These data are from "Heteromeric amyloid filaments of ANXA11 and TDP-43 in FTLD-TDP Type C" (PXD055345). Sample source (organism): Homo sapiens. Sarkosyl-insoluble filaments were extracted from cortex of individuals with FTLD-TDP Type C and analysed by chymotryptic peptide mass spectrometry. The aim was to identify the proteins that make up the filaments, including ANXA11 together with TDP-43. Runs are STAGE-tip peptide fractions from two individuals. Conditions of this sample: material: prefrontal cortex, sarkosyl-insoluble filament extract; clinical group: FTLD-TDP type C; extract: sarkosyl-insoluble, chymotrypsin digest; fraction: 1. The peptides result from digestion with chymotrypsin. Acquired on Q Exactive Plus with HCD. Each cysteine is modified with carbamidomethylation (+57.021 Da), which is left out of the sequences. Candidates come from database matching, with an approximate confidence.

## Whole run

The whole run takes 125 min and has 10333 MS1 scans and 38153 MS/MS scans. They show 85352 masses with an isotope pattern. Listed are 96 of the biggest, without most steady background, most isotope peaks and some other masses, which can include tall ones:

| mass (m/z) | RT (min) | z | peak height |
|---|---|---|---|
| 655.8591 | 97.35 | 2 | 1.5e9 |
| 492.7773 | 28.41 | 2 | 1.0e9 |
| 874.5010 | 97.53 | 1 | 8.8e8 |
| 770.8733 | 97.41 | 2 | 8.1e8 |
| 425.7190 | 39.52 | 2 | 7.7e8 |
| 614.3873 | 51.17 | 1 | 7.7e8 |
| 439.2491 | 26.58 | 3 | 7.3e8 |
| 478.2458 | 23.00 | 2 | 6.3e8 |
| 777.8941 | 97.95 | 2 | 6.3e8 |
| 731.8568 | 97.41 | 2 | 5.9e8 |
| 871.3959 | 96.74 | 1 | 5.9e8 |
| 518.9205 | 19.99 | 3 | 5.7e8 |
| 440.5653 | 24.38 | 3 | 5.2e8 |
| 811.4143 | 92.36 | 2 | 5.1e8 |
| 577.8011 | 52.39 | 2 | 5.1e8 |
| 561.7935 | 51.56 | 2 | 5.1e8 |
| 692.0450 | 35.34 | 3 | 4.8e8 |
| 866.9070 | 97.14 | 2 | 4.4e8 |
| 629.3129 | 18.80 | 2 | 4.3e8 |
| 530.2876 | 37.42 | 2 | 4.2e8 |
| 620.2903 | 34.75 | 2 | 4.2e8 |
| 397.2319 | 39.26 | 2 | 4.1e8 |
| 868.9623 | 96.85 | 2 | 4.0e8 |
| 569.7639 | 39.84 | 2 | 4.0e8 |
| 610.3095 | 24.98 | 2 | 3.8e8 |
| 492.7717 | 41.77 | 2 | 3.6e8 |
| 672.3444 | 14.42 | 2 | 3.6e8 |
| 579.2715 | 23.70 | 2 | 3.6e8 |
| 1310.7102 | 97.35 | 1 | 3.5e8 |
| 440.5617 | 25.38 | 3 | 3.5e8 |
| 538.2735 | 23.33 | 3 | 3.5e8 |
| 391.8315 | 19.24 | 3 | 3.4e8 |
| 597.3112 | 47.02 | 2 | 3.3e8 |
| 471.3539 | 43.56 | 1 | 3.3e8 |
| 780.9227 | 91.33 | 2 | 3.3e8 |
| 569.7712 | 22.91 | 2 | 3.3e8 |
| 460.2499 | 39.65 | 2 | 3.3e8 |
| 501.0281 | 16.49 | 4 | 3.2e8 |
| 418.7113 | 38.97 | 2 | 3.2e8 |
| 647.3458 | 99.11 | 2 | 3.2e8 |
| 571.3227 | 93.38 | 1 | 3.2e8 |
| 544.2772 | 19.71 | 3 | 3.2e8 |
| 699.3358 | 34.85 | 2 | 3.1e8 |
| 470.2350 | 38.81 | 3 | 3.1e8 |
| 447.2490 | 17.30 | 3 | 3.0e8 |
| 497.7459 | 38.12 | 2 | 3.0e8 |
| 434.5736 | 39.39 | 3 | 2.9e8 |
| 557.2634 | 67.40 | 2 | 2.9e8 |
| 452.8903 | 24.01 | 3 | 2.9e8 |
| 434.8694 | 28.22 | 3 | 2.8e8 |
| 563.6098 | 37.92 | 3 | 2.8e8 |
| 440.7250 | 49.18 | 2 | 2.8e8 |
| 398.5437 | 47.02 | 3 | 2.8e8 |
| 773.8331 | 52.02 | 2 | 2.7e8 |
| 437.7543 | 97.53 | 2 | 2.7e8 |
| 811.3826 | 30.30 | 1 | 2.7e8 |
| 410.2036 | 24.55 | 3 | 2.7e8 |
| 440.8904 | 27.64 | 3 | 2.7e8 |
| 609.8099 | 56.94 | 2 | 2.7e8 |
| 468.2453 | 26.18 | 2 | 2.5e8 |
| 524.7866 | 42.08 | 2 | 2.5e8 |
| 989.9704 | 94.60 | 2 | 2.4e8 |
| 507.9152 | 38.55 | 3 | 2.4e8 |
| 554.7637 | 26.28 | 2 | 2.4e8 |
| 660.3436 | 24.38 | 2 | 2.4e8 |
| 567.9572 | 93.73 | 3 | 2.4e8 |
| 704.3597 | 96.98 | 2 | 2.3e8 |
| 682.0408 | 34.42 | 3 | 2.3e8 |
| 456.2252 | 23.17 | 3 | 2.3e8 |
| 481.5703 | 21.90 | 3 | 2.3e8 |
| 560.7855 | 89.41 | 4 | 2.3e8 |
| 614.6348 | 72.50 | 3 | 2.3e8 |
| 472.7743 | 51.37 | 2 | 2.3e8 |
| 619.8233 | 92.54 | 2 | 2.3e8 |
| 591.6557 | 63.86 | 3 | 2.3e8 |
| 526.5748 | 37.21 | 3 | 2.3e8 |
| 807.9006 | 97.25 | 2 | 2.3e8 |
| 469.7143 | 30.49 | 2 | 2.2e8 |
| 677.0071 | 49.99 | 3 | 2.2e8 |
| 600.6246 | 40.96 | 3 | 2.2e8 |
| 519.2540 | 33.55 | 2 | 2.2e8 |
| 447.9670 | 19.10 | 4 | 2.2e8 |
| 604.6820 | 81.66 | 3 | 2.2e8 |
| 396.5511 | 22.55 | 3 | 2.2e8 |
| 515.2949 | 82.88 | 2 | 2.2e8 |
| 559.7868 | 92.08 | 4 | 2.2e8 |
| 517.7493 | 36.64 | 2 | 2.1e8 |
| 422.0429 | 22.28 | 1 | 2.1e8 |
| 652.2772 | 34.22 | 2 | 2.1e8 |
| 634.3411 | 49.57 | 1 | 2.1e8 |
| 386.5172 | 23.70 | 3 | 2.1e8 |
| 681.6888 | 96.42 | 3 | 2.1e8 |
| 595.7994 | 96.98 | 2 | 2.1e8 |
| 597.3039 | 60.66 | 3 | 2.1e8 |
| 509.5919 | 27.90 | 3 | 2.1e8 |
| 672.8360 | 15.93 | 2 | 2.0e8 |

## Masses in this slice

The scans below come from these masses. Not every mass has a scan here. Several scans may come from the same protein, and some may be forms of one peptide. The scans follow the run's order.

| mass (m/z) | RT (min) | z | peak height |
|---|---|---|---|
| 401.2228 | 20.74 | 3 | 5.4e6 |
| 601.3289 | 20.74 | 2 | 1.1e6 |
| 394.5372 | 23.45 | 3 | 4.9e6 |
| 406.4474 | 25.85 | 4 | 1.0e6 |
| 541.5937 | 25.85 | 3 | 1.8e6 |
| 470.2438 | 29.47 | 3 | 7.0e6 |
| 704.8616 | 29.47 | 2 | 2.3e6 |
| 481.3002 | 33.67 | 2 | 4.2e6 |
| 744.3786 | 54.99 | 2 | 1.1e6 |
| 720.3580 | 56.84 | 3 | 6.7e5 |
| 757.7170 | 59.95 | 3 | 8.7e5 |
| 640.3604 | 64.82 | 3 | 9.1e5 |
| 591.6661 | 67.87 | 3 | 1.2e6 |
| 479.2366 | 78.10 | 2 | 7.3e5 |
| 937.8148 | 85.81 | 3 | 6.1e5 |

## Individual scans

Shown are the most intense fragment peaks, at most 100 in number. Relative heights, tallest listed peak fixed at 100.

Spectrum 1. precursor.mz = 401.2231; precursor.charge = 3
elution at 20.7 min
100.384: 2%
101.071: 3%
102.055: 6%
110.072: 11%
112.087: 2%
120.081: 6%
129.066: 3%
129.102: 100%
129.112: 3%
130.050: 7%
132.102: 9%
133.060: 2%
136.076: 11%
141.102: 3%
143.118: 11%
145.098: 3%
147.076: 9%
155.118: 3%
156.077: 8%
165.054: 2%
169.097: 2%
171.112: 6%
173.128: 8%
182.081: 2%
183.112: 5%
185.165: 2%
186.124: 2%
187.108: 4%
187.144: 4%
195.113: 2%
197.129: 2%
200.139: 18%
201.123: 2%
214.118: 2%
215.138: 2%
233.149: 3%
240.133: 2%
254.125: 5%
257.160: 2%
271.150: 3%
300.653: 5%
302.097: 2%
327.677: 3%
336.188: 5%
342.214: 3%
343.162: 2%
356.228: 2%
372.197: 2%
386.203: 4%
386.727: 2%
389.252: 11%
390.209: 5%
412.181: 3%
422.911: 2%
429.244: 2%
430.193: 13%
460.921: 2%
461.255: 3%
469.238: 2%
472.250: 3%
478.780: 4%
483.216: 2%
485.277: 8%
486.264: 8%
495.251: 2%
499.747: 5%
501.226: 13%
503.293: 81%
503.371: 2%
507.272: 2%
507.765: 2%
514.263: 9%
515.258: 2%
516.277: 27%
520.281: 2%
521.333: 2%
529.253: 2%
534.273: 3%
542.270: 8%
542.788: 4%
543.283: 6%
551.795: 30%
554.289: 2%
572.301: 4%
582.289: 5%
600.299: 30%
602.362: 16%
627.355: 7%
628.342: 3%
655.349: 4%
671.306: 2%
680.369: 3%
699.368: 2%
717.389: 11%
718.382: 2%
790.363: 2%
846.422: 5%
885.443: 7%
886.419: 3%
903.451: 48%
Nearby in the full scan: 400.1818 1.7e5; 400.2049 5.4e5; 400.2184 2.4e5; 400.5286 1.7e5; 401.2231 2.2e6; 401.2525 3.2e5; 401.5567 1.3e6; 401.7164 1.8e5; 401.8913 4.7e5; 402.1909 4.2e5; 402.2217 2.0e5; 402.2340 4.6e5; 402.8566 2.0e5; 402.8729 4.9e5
Likeliest peptide: VAKGEDVNRTL - very strong
Assignments: 132.102 y1 +L, 233.149 y2 +T, 389.252 y3 +R, 503.293 y4 +N, 602.362 y5 +V, 717.389 y6 +D, 846.422 y7 +E, 903.451 y8 +G, 516.277 y9++ +K, 551.795 y10++ +A, 171.112 b2 +VA, 356.228 b4 +KG, 600.299 b6 +ED, 300.653 b6++, 699.368 b7 +V, 215.138 y2-H2O, 186.124 y3-H2O++, 486.264 y4-NH3, 885.443 y8-H2O, 886.419 y8-NH3, 507.272 y9-H2O++, 507.765 y9-NH3++, 542.788 y10-H2O++, 543.283 y10-NH3++, 141.102 b3-H2O++, 582.289 b6-H2O, 143.118 a2, 572.301 a6, 200.139 internal AK, 214.118 internal VN, 257.160 internal AKG, 271.150 internal NR, 302.097 internal GED, 372.197 internal NRT, 386.203 internal AKGE, 430.193 internal KGED, 102.055 immonium E, 112.087 immonium R-NH3, 129.112 immonium R

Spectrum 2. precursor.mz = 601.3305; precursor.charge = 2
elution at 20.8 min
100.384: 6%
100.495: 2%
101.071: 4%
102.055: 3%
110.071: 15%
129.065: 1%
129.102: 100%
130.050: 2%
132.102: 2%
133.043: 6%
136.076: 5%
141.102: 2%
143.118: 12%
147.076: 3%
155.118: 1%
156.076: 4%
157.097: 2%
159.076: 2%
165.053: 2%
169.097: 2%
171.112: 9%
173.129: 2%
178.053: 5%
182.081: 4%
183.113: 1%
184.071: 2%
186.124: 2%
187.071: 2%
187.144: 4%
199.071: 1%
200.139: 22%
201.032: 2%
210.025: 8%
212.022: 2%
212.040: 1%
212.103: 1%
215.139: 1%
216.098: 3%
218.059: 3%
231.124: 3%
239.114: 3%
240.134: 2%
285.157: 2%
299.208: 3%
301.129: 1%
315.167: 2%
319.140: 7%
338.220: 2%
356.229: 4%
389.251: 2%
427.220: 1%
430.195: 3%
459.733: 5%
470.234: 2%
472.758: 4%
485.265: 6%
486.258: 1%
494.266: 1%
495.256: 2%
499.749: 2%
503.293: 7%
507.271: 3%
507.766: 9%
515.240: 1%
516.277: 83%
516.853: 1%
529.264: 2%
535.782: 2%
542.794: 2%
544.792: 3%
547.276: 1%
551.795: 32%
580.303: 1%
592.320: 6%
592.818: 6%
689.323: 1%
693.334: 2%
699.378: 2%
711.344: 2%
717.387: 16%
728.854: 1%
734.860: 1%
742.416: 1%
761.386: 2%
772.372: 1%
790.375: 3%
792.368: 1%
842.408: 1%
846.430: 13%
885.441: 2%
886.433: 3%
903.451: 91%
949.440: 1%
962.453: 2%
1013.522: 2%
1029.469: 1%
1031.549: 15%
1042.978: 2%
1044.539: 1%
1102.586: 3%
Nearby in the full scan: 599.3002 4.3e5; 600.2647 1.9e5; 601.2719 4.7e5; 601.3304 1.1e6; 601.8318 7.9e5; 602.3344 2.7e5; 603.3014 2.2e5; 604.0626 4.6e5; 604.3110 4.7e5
Same neutral mass as scan 1, in a different charge state and at about the same time. The peaks in common include scan 1's y1, y3, y4, y6, y7, y8, y9++ and y10++.
Likeliest peptide: VAKGEDVNRTL - very strong
Assignments: 132.102 y1 +L, 389.251 y3 +RT, 503.293 y4 +N, 717.387 y6 +DV, 846.430 y7 +E, 903.451 y8 +G, 1031.549 y9 +K, 516.277 y9++, 1102.586 y10 +A, 551.795 y10++, 171.112 b2 +VA, 299.208 b3 +K, 356.229 b4 +G, 535.782 b10++, 215.139 y2-H2O, 885.441 y8-H2O, 886.433 y8-NH3, 507.271 y9-H2O++, 507.766 y9-NH3++, 542.794 y10-H2O++, 338.220 b4-H2O, 143.118 a2, 592.320 parent-H2O++, 592.818 parent-NH3++, 159.076 internal GE-CO, 186.124 internal KG, 187.071 internal GE, 200.139 internal AK, 315.167 internal KGE, 430.195 internal KGED, 102.055 immonium E

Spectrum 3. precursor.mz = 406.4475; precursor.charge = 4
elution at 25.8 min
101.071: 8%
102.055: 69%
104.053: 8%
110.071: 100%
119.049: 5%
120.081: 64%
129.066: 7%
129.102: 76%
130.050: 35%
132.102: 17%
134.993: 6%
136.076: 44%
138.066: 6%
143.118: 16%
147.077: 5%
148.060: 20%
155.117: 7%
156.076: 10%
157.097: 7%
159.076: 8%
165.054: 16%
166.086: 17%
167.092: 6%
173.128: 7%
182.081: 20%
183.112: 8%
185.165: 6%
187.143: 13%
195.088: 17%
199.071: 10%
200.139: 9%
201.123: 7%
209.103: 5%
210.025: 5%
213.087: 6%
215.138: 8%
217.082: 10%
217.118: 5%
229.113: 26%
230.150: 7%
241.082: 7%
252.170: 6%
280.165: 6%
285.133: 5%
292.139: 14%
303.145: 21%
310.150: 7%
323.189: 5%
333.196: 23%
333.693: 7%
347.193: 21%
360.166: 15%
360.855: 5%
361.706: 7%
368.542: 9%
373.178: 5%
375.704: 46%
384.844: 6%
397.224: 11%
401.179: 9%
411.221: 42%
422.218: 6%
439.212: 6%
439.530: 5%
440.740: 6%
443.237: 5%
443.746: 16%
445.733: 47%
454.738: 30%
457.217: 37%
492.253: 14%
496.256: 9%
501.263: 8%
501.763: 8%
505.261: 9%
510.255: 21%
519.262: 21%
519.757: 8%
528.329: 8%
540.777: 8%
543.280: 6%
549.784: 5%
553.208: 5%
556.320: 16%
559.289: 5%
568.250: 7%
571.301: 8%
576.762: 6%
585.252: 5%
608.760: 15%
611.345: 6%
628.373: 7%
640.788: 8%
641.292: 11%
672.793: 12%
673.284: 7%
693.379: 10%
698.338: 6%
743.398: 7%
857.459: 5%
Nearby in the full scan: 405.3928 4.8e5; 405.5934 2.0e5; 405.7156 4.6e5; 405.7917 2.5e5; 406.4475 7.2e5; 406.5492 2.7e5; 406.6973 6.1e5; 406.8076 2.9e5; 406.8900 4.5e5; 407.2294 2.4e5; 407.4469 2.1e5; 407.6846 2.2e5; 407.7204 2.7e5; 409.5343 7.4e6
Likeliest peptide: SRAQLHGASEEPGHF - very strong
Assignments: 166.086 y1 +F, 303.145 y2 +H, 360.166 y3 +G, 457.217 y4 +P, 229.113 y4++, 443.237 b4, 556.320 b5 +L, 693.379 b6 +H, 347.193 b6++, 375.704 b7++ +G, 411.221 b8++ +A, 454.738 b9++ +S, 519.262 b10++ +E, 285.133 y2-H2O, 439.212 y4-H2O, 568.250 y5-H2O, 445.733 b9-H2O++, 510.255 b10-H2O++, 528.329 a5, 292.139 internal PGH, 101.071 immonium Q, 102.055 immonium E, 110.071 immonium H, 120.081 immonium F

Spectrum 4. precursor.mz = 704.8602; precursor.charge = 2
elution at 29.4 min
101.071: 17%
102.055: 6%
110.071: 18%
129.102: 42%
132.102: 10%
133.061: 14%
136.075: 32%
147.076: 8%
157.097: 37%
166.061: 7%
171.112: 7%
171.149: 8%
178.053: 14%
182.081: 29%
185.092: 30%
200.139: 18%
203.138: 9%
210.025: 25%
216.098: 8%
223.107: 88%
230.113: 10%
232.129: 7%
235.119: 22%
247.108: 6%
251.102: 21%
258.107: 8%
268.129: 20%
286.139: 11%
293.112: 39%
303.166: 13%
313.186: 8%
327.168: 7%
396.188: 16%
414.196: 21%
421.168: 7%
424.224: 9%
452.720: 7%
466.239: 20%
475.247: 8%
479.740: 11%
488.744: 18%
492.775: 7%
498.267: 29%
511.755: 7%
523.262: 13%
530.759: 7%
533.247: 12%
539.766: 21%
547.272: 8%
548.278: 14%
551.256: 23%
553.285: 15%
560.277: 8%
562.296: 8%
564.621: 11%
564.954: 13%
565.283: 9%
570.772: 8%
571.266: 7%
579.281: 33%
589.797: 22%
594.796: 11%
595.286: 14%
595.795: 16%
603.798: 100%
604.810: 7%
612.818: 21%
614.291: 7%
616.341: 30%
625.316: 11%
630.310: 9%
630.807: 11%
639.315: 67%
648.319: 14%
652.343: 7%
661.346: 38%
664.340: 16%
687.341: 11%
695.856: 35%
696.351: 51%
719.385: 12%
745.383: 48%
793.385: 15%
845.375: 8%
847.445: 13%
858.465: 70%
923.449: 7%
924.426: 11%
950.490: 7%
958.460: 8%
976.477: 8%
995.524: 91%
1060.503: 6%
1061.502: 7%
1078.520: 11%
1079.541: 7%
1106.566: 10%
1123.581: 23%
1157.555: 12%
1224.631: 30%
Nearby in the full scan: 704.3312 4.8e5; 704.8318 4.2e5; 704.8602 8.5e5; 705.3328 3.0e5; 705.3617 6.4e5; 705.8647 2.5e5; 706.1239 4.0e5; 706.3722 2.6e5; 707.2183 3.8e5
Likeliest peptide: SPTQHLEREQAL - very strong
Assignments: 132.102 y1 +L, 203.138 y2 +A, 616.341 y5 +REQ, 745.383 y6 +E, 858.465 y7 +L, 995.524 y8 +H, 498.267 y8++, 1123.581 y9 +Q, 562.296 y9++, 1224.631 y10 +T, 612.818 y10++, 661.346 y11++ +P, 185.092 b2 +SP, 286.139 b3 +T, 414.196 b4 +Q, 551.256 b5 +H, 664.340 b6 +L, 793.385 b7 +E, 475.247 b8++ +R, 1078.520 b9 +E, 539.766 b9++, 603.798 b10++ +Q, 639.315 b11++ +A, 313.186 y3-H2O, 1106.566 y9-NH3, 553.285 y9-H2O++, 652.343 y11-H2O++, 268.129 b3-H2O, 396.188 b4-H2O, 533.247 b5-H2O, 466.239 b8-H2O++, 1061.502 b9-NH3, 530.759 b9-H2O++, 594.796 b10-H2O++, 595.286 b10-NH3++, 630.310 b11-H2O++, 630.807 b11-NH3++, 157.097 a2, 523.262 a5, 695.856 parent-H2O++, 696.351 parent-NH3++, 230.113 internal TQ, 258.107 internal EQ, 327.168 internal PTQ, 101.071 immonium Q, 102.055 immonium E, 110.071 immonium H

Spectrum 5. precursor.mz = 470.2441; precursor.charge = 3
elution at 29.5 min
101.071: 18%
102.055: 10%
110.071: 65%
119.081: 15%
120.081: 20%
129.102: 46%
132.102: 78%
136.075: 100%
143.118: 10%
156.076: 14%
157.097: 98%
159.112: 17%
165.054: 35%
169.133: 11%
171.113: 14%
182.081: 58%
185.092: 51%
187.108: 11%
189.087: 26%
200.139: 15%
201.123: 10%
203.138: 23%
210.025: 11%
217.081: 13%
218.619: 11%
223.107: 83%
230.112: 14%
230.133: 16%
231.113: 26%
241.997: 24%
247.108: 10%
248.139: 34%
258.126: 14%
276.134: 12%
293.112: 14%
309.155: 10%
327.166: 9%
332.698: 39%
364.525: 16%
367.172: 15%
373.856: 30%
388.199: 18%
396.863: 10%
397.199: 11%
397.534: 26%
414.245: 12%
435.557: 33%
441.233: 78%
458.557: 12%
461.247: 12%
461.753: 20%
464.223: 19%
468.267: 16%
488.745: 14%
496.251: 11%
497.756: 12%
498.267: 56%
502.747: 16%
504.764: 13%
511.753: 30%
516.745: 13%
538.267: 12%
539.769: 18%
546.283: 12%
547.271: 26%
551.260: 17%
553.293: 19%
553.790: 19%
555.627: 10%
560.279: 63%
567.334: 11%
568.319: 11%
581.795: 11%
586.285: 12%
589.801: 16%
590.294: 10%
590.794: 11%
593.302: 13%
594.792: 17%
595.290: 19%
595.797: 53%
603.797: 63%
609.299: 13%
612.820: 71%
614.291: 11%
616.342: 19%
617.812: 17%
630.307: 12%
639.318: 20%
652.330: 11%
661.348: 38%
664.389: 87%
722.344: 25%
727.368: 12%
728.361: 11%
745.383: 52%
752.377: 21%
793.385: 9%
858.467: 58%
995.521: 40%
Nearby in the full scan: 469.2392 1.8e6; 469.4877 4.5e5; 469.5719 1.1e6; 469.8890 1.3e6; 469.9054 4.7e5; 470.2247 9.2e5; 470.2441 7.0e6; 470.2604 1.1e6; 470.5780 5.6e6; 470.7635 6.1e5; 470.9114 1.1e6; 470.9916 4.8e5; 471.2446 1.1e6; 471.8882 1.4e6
Same neutral mass as scan 4, in a different charge state and at about the same time. The peaks in common include that scan's y2, y5, y6, y7, y8, y8++, y10++ and y11++.
Likeliest peptide: SPTQHLEREQAL - very strong
Assignments: 132.102 y1 +L, 203.138 y2 +A, 616.342 y5 +REQ, 745.383 y6 +E, 858.467 y7 +L, 995.521 y8 +H, 498.267 y8++, 612.820 y10++ +TQ, 661.348 y11++ +P, 441.233 y11+++, 185.092 b2 +SP, 551.260 b5 +TQH, 276.134 b5++, 793.385 b7 +LE, 397.199 b7++, 539.769 b9++ +RE, 603.797 b10++ +Q, 639.318 b11++ +A, 727.368 y6-H2O, 728.361 y6-NH3, 553.293 y9-H2O++, 553.790 y9-NH3++, 594.792 b10-H2O++, 595.290 b10-NH3++, 630.307 b11-H2O++, 157.097 a2, 309.155 internal PTQ-H2O, 327.166 internal PTQ, 367.172 internal TQH, 464.223 internal PTQH, 101.071 immonium Q, 102.055 immonium E, 110.071 immonium H

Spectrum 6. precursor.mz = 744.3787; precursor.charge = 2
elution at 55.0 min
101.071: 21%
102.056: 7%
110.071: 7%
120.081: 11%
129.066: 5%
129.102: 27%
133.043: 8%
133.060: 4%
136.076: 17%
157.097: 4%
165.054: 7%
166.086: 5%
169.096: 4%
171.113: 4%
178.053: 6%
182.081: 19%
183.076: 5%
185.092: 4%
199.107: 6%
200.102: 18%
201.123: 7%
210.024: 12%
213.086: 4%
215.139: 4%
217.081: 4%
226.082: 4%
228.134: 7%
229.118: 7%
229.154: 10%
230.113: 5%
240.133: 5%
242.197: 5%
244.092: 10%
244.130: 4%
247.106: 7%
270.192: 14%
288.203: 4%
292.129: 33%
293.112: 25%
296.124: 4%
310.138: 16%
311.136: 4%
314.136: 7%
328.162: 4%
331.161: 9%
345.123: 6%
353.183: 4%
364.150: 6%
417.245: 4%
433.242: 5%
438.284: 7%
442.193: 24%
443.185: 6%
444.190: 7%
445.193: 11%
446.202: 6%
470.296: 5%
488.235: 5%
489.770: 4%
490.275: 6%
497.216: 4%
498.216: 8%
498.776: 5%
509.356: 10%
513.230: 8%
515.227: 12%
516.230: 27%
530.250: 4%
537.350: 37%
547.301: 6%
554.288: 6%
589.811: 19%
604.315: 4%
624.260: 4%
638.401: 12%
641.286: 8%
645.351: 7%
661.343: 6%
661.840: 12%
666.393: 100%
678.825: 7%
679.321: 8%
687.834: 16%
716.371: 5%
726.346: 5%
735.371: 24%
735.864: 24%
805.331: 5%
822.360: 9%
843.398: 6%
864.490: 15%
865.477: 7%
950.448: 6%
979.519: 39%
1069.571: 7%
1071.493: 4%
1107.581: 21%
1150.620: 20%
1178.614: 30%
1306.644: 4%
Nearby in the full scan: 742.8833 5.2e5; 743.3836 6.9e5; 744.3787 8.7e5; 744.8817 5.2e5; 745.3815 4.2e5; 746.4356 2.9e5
Likeliest peptide: RLPAVEPTDQAQY - very strong
Assignments: 182.081 y1 +Y, 310.138 y2 +Q, 624.260 y5 +DQA, 822.360 y7 +PT, 270.192 b2 +RL, 438.284 b4 +PA, 537.350 b5 +V, 666.393 b6 +E, 864.490 b8 +PT, 979.519 b9 +D, 1107.581 b10 +Q, 554.288 b10++, 1178.614 b11 +A, 589.811 b11++, 292.129 y2-H2O, 293.112 y2-NH3, 364.150 y3-NH3, 805.331 y7-NH3, 242.197 a2, 509.356 a5, 638.401 a6, 1150.620 a11, 735.371 parent-H2O++, 735.864 parent-NH3++, 169.096 internal PA, 171.113 internal AV, 199.107 internal PT, 200.102 internal QA, 201.123 internal VE-CO, 217.081 internal TD, 229.118 internal VE, 244.092 internal DQ, 296.124 internal PTD-H2O, 314.136 internal PTD, 328.162 internal QAQ, 442.193 internal PTDQ, 443.185 internal DQAQ, 513.230 internal PTDQA, 641.286 internal PTDQAQ, 101.071 immonium Q, 102.056 immonium E, 136.076 immonium Y

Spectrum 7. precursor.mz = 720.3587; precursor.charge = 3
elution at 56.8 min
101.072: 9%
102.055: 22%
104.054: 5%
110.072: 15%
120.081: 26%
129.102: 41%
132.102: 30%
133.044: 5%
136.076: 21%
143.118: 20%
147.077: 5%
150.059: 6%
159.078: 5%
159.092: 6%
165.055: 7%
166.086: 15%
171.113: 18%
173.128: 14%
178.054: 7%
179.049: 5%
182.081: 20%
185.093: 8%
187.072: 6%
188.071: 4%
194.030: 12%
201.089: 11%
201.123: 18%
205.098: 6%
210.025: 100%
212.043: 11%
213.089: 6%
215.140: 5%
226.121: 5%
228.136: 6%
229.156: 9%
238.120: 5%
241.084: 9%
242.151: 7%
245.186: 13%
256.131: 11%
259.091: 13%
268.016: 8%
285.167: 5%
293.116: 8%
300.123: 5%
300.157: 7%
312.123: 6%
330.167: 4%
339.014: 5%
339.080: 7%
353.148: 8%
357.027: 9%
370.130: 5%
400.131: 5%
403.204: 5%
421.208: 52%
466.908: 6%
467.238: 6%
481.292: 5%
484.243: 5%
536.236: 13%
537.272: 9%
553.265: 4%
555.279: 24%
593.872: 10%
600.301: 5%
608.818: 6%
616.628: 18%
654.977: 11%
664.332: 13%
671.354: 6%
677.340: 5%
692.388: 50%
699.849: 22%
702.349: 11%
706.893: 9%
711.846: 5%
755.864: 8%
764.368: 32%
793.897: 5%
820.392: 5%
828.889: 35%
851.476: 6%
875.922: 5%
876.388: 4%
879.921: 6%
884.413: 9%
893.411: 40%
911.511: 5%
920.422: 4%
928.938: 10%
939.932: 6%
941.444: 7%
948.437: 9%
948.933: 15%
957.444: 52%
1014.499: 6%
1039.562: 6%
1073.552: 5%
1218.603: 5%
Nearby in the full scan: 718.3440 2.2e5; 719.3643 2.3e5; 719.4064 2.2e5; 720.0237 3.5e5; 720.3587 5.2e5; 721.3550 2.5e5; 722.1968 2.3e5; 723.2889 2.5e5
Likeliest peptide: RQKEQLQQCQAEEEAGLL picked at isotope +1 - very strong
Assignments: 132.102 y1 +L, 245.186 y2 +L, 285.167 b2 +RQ, 911.511 b7, 1039.562 b8 +Q, 600.301 b9++ +C, 664.332 b10++ +Q, 699.849 b11++ +A, 764.368 b12++ +E, 828.889 b13++ +E, 893.411 b14++ +E, 928.938 b15++ +A, 957.444 b16++ +G, 755.864 b12-NH3++, 884.413 b14-H2O++, 920.422 b15-NH3++, 948.437 b16-H2O++, 948.933 b16-NH3++, 242.151 internal AGL, 101.072 immonium Q, 102.055 immonium E, 133.044 immonium C(cam)

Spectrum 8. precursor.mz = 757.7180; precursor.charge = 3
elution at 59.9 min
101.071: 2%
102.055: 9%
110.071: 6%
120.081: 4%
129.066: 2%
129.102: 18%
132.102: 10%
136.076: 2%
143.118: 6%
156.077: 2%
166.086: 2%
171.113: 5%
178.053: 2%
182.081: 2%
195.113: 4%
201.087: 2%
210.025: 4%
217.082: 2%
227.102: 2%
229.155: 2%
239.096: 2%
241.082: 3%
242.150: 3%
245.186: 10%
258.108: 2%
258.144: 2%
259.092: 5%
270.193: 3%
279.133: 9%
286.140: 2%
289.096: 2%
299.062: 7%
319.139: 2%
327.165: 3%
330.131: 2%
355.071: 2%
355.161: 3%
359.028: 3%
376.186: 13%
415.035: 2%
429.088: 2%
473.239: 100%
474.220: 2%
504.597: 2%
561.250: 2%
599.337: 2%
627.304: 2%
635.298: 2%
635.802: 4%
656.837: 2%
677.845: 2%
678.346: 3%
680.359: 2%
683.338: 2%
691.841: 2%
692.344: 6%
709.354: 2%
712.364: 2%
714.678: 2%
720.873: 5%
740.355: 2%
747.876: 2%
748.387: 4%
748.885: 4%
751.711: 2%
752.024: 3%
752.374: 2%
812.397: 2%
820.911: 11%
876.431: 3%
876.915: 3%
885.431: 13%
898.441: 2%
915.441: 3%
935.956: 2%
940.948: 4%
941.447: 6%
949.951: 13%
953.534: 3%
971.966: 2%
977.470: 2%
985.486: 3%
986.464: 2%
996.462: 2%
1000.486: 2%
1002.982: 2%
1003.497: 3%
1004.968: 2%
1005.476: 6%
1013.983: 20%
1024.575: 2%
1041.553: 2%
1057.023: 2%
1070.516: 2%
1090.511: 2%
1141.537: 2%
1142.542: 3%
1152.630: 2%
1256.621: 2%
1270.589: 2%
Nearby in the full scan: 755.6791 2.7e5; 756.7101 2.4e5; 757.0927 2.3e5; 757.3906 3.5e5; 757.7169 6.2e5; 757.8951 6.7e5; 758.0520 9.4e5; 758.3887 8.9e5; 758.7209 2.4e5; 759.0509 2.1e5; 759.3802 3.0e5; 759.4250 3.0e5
Likeliest peptide: LRQKEQLQQCQAEEEAGLL - very strong
Assignments: 132.102 y1 +L, 245.186 y2 +L, 270.193 b2 +LR, 1024.575 b8, 1152.630 b9 +Q, 656.837 b10++ +C, 720.873 b11++ +Q, 820.911 b13++ +AE, 885.431 b14++ +E, 949.951 b15++ +E, 985.486 b16++ +A, 1013.983 b17++ +G, 1070.516 b18++ +L, 941.447 y9-H2O, 712.364 b11-NH3++, 747.876 b12-NH3++, 812.397 b13-NH3++, 876.431 b14-H2O++, 876.915 b14-NH3++, 940.948 b15-H2O++, 1004.968 b17-H2O++, 1005.476 b17-NH3++, 751.711 parent-H2O+++, 242.150 internal AGL, 258.108 internal EAG, 330.131 internal AEE, 101.071 immonium Q, 102.055 immonium E

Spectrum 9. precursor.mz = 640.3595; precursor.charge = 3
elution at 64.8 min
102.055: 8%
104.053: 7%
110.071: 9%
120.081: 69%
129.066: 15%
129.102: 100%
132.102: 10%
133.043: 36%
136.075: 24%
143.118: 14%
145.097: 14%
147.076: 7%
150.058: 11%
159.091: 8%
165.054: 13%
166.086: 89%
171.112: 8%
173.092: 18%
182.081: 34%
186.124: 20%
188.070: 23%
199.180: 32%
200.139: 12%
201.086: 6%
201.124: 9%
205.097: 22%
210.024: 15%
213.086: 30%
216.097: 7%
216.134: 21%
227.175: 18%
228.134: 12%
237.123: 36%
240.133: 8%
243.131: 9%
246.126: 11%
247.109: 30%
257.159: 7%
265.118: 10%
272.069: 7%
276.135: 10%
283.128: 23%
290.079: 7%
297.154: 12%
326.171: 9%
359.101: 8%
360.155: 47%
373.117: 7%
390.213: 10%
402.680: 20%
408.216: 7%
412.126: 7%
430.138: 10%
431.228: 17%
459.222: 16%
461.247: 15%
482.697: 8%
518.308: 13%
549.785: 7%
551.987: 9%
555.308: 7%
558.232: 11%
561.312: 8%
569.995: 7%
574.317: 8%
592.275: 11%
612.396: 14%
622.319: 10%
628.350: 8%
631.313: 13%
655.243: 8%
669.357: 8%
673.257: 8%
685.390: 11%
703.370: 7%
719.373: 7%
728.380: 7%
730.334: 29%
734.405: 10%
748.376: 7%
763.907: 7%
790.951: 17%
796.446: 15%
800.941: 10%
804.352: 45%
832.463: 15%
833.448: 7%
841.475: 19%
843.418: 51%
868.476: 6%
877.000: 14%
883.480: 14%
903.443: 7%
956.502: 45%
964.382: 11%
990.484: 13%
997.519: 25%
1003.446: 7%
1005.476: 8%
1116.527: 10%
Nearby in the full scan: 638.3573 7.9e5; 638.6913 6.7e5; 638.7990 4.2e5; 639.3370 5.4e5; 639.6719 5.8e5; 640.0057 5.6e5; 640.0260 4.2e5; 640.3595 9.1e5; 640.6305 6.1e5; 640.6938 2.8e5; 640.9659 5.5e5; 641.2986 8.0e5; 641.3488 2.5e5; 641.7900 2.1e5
Likeliest peptide: LLSKGADKTVKGPDGLTAF picked at isotope +1 - strong
Assignments: 166.086 y1 +F, 237.123 y2 +A, 227.175 b2 +LL, 685.390 b7, 734.405 b15++, 790.951 b16++ +L, 841.475 b17++ +T, 877.000 b18++ +A, 832.463 b17-H2O++, 868.476 b18-NH3++, 199.180 a2, 257.159 internal KGA, 120.081 immonium F

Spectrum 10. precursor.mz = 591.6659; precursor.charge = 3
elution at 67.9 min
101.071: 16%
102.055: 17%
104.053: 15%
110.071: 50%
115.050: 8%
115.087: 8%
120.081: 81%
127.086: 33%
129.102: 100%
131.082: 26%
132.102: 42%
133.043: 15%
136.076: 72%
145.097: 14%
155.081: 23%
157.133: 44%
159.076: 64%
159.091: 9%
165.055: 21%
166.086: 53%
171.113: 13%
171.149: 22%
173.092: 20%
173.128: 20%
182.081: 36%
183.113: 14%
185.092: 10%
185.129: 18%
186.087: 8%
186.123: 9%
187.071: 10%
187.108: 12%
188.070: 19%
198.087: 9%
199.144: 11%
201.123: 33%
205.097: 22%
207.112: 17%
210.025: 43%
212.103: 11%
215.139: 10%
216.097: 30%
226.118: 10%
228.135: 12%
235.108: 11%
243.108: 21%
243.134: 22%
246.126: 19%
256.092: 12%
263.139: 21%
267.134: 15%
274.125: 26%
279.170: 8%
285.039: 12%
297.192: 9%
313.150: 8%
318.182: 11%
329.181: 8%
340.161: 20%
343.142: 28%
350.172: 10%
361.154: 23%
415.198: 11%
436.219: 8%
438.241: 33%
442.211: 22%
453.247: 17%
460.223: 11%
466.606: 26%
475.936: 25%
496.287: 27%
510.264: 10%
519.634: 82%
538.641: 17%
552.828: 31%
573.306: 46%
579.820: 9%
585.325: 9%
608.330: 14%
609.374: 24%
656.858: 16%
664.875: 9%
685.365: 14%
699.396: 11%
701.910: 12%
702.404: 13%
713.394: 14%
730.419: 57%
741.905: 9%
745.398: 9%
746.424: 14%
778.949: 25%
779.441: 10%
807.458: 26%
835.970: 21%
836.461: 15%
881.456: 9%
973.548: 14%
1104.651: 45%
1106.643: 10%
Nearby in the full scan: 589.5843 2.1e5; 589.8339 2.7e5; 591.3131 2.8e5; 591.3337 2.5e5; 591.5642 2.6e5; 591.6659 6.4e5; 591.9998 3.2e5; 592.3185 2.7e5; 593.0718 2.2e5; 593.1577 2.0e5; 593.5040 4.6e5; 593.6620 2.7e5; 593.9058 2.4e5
Likeliest peptide: TGGPGGQLPAKAQIHGGIL picked at isotope +1 - very strong
Assignments: 132.102 y1 +L, 496.287 y5, 609.374 y6 +I, 1104.651 y11, 552.828 y11++, 701.910 y14++ +GQL, 730.419 y15++ +G, 778.949 y16++ +P, 519.634 y16+++, 807.458 y17++ +G, 538.641 y17+++, 835.970 y18++ +G, 159.076 b2 +TG, 216.097 b3 +G, 313.150 b4 +P, 198.087 b3-H2O, 573.306 b13-H2O++, 131.082 a2, 585.325 parent-H2O+++, 212.103 internal GGP, 228.135 internal GGI, 243.108 internal GGQ, 297.192 internal PAK, 340.161 internal PGGQ, 453.247 internal PGGQL, 101.071 immonium Q, 110.071 immonium H

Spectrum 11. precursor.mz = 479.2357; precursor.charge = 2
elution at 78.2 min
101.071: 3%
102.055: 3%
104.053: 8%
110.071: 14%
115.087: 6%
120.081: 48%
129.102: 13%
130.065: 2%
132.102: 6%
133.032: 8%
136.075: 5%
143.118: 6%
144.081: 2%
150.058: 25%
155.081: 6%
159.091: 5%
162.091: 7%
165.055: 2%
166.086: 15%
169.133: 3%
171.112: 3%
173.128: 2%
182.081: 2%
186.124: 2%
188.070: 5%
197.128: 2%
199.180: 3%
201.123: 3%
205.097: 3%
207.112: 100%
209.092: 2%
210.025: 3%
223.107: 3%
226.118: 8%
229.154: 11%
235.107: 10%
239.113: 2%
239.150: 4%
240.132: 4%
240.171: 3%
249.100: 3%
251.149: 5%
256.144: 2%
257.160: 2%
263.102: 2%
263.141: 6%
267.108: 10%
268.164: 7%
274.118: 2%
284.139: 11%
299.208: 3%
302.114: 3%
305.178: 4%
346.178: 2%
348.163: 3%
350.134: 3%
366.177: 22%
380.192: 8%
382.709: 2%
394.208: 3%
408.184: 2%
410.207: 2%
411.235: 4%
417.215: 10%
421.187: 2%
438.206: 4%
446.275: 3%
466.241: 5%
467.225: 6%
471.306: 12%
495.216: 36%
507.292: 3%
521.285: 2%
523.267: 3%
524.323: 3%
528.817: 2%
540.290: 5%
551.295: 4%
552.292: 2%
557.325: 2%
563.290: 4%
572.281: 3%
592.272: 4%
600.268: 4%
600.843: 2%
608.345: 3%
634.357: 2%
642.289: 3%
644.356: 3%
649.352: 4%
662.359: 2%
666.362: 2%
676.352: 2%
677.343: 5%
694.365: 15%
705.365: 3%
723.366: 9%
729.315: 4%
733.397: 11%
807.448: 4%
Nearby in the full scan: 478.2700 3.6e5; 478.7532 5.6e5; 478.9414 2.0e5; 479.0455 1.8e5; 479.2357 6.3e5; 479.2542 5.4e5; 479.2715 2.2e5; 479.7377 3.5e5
Likeliest peptide: SFDLHEPL - strong
Assignments: 132.102 y1 +L, 229.154 y2 +P, 608.345 y5 +LHE, 723.366 y6 +D, 235.107 b2 +SF, 350.134 b3 +D, 729.315 b6 +LHE, 207.112 a2, 366.177 internal DLH, 380.192 internal LHE, 495.216 internal DLHE, 102.055 immonium E, 110.071 immonium H, 120.081 immonium F

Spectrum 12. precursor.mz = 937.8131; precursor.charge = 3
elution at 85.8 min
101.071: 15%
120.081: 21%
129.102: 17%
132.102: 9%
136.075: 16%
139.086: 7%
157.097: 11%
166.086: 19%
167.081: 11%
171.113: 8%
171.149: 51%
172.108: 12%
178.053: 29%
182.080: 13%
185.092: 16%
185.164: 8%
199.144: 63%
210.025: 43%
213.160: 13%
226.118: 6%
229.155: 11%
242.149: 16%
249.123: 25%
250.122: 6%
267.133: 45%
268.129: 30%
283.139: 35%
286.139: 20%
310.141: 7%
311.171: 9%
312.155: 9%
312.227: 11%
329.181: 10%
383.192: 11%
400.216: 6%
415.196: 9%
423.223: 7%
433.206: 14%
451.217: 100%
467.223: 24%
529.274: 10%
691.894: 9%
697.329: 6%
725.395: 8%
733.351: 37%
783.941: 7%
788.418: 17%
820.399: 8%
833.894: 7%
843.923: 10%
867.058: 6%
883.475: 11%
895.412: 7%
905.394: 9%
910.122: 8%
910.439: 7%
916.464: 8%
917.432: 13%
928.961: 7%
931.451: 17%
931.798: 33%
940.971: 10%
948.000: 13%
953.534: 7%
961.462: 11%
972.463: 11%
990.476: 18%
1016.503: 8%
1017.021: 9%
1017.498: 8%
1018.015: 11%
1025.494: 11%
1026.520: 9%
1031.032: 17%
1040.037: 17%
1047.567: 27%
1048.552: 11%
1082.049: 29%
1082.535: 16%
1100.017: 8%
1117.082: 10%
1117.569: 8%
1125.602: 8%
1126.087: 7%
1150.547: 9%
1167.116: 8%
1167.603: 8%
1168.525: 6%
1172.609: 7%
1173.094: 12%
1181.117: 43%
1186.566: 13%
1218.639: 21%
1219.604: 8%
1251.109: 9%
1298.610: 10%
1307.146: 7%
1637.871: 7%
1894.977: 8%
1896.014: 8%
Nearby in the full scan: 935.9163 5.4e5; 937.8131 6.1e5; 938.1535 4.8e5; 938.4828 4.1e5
Likeliest peptide: VVLQGNNIILEHHVAQEPSPGQPSTF - strong
Assignments: 166.086 y1 +F, 267.133 y2 +T, 451.217 y4 +PS, 733.351 y7 +PGQ, 917.432 y9 +PS, 1186.566 y22++, 1307.146 y24++ +LQ, 199.144 b2 +VV, 312.227 b3 +L, 725.395 b7, 783.941 b14++, 883.475 b16++ +AQ, 1894.977 b17 +E, 948.000 b17++, 1040.037 b19++ +PS, 1117.082 b21++ +PG, 1181.117 b22++ +Q, 249.123 y2-H2O, 433.206 y4-H2O, 1031.032 b19-H2O++, 1172.609 b22-NH3++, 171.149 a2, 931.798 parent-H2O+++, 268.129 internal PST-H2O, 283.139 internal PGQ, 286.139 internal PST, 467.223 internal PSPGQ, 101.071 immonium Q, 120.081 immonium F

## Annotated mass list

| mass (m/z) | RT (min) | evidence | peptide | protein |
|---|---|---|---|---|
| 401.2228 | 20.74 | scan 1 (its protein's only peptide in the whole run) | VAKGEDVNRTL | MTPN (rests on one peptide) |
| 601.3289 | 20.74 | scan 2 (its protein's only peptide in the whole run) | VAKGEDVNRTL | MTPN (rests on one peptide) |
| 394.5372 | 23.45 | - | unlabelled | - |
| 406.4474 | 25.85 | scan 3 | SRAQLHGASEEPGHF | HSPG2 |
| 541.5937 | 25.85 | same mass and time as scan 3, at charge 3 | SRAQLHGASEEPGHF | HSPG2 |
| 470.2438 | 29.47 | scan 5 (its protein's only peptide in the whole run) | SPTQHLEREQAL | CYRIB (rests on one peptide) |
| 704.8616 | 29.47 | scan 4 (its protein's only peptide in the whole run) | SPTQHLEREQAL | CYRIB (rests on one peptide) |
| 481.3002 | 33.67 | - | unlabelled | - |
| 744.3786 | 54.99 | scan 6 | RLPAVEPTDQAQY | HSPG2 |
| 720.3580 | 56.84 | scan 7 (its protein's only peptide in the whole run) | RQKEQLQQCQAEEEAGLL picked at isotope +1 | TAOK2 (rests on one peptide) |
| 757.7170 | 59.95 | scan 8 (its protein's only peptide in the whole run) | LRQKEQLQQCQAEEEAGLL | TAOK2 (rests on one peptide) |
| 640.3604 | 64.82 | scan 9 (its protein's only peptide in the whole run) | LLSKGADKTVKGPDGLTAF picked at isotope +1 | MTPN (rests on one peptide) |
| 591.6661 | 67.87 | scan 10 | TGGPGGQLPAKAQIHGGIL picked at isotope +1 | HSPG2 |
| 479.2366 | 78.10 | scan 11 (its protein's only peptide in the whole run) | SFDLHEPL | TMEM175 (rests on one peptide) |
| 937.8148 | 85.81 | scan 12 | VVLQGNNIILEHHVAQEPSPGQPSTF | HSPG2 |

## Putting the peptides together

- Scans 1, 2 and 9: 2 peptides of Myotrophin (MTPN, P58546). These scans cover residues 22-32 and 87-105 of its 118 residues.
- Scans 3, 6, 10 and 12: 4 peptides of Basement membrane-specific heparan sulfate proteoglycan core protein (HSPG2, P98160). These scans cover residues 939-953, 1030-1055 and 1900-1931 of its 4391 residues.
- Scans 7 and 8: 2 peptides of Serine/threonine-protein kinase TAO2 (TAOK2, Q9UL54). These scans cover residues 614-632 of its 1235 residues.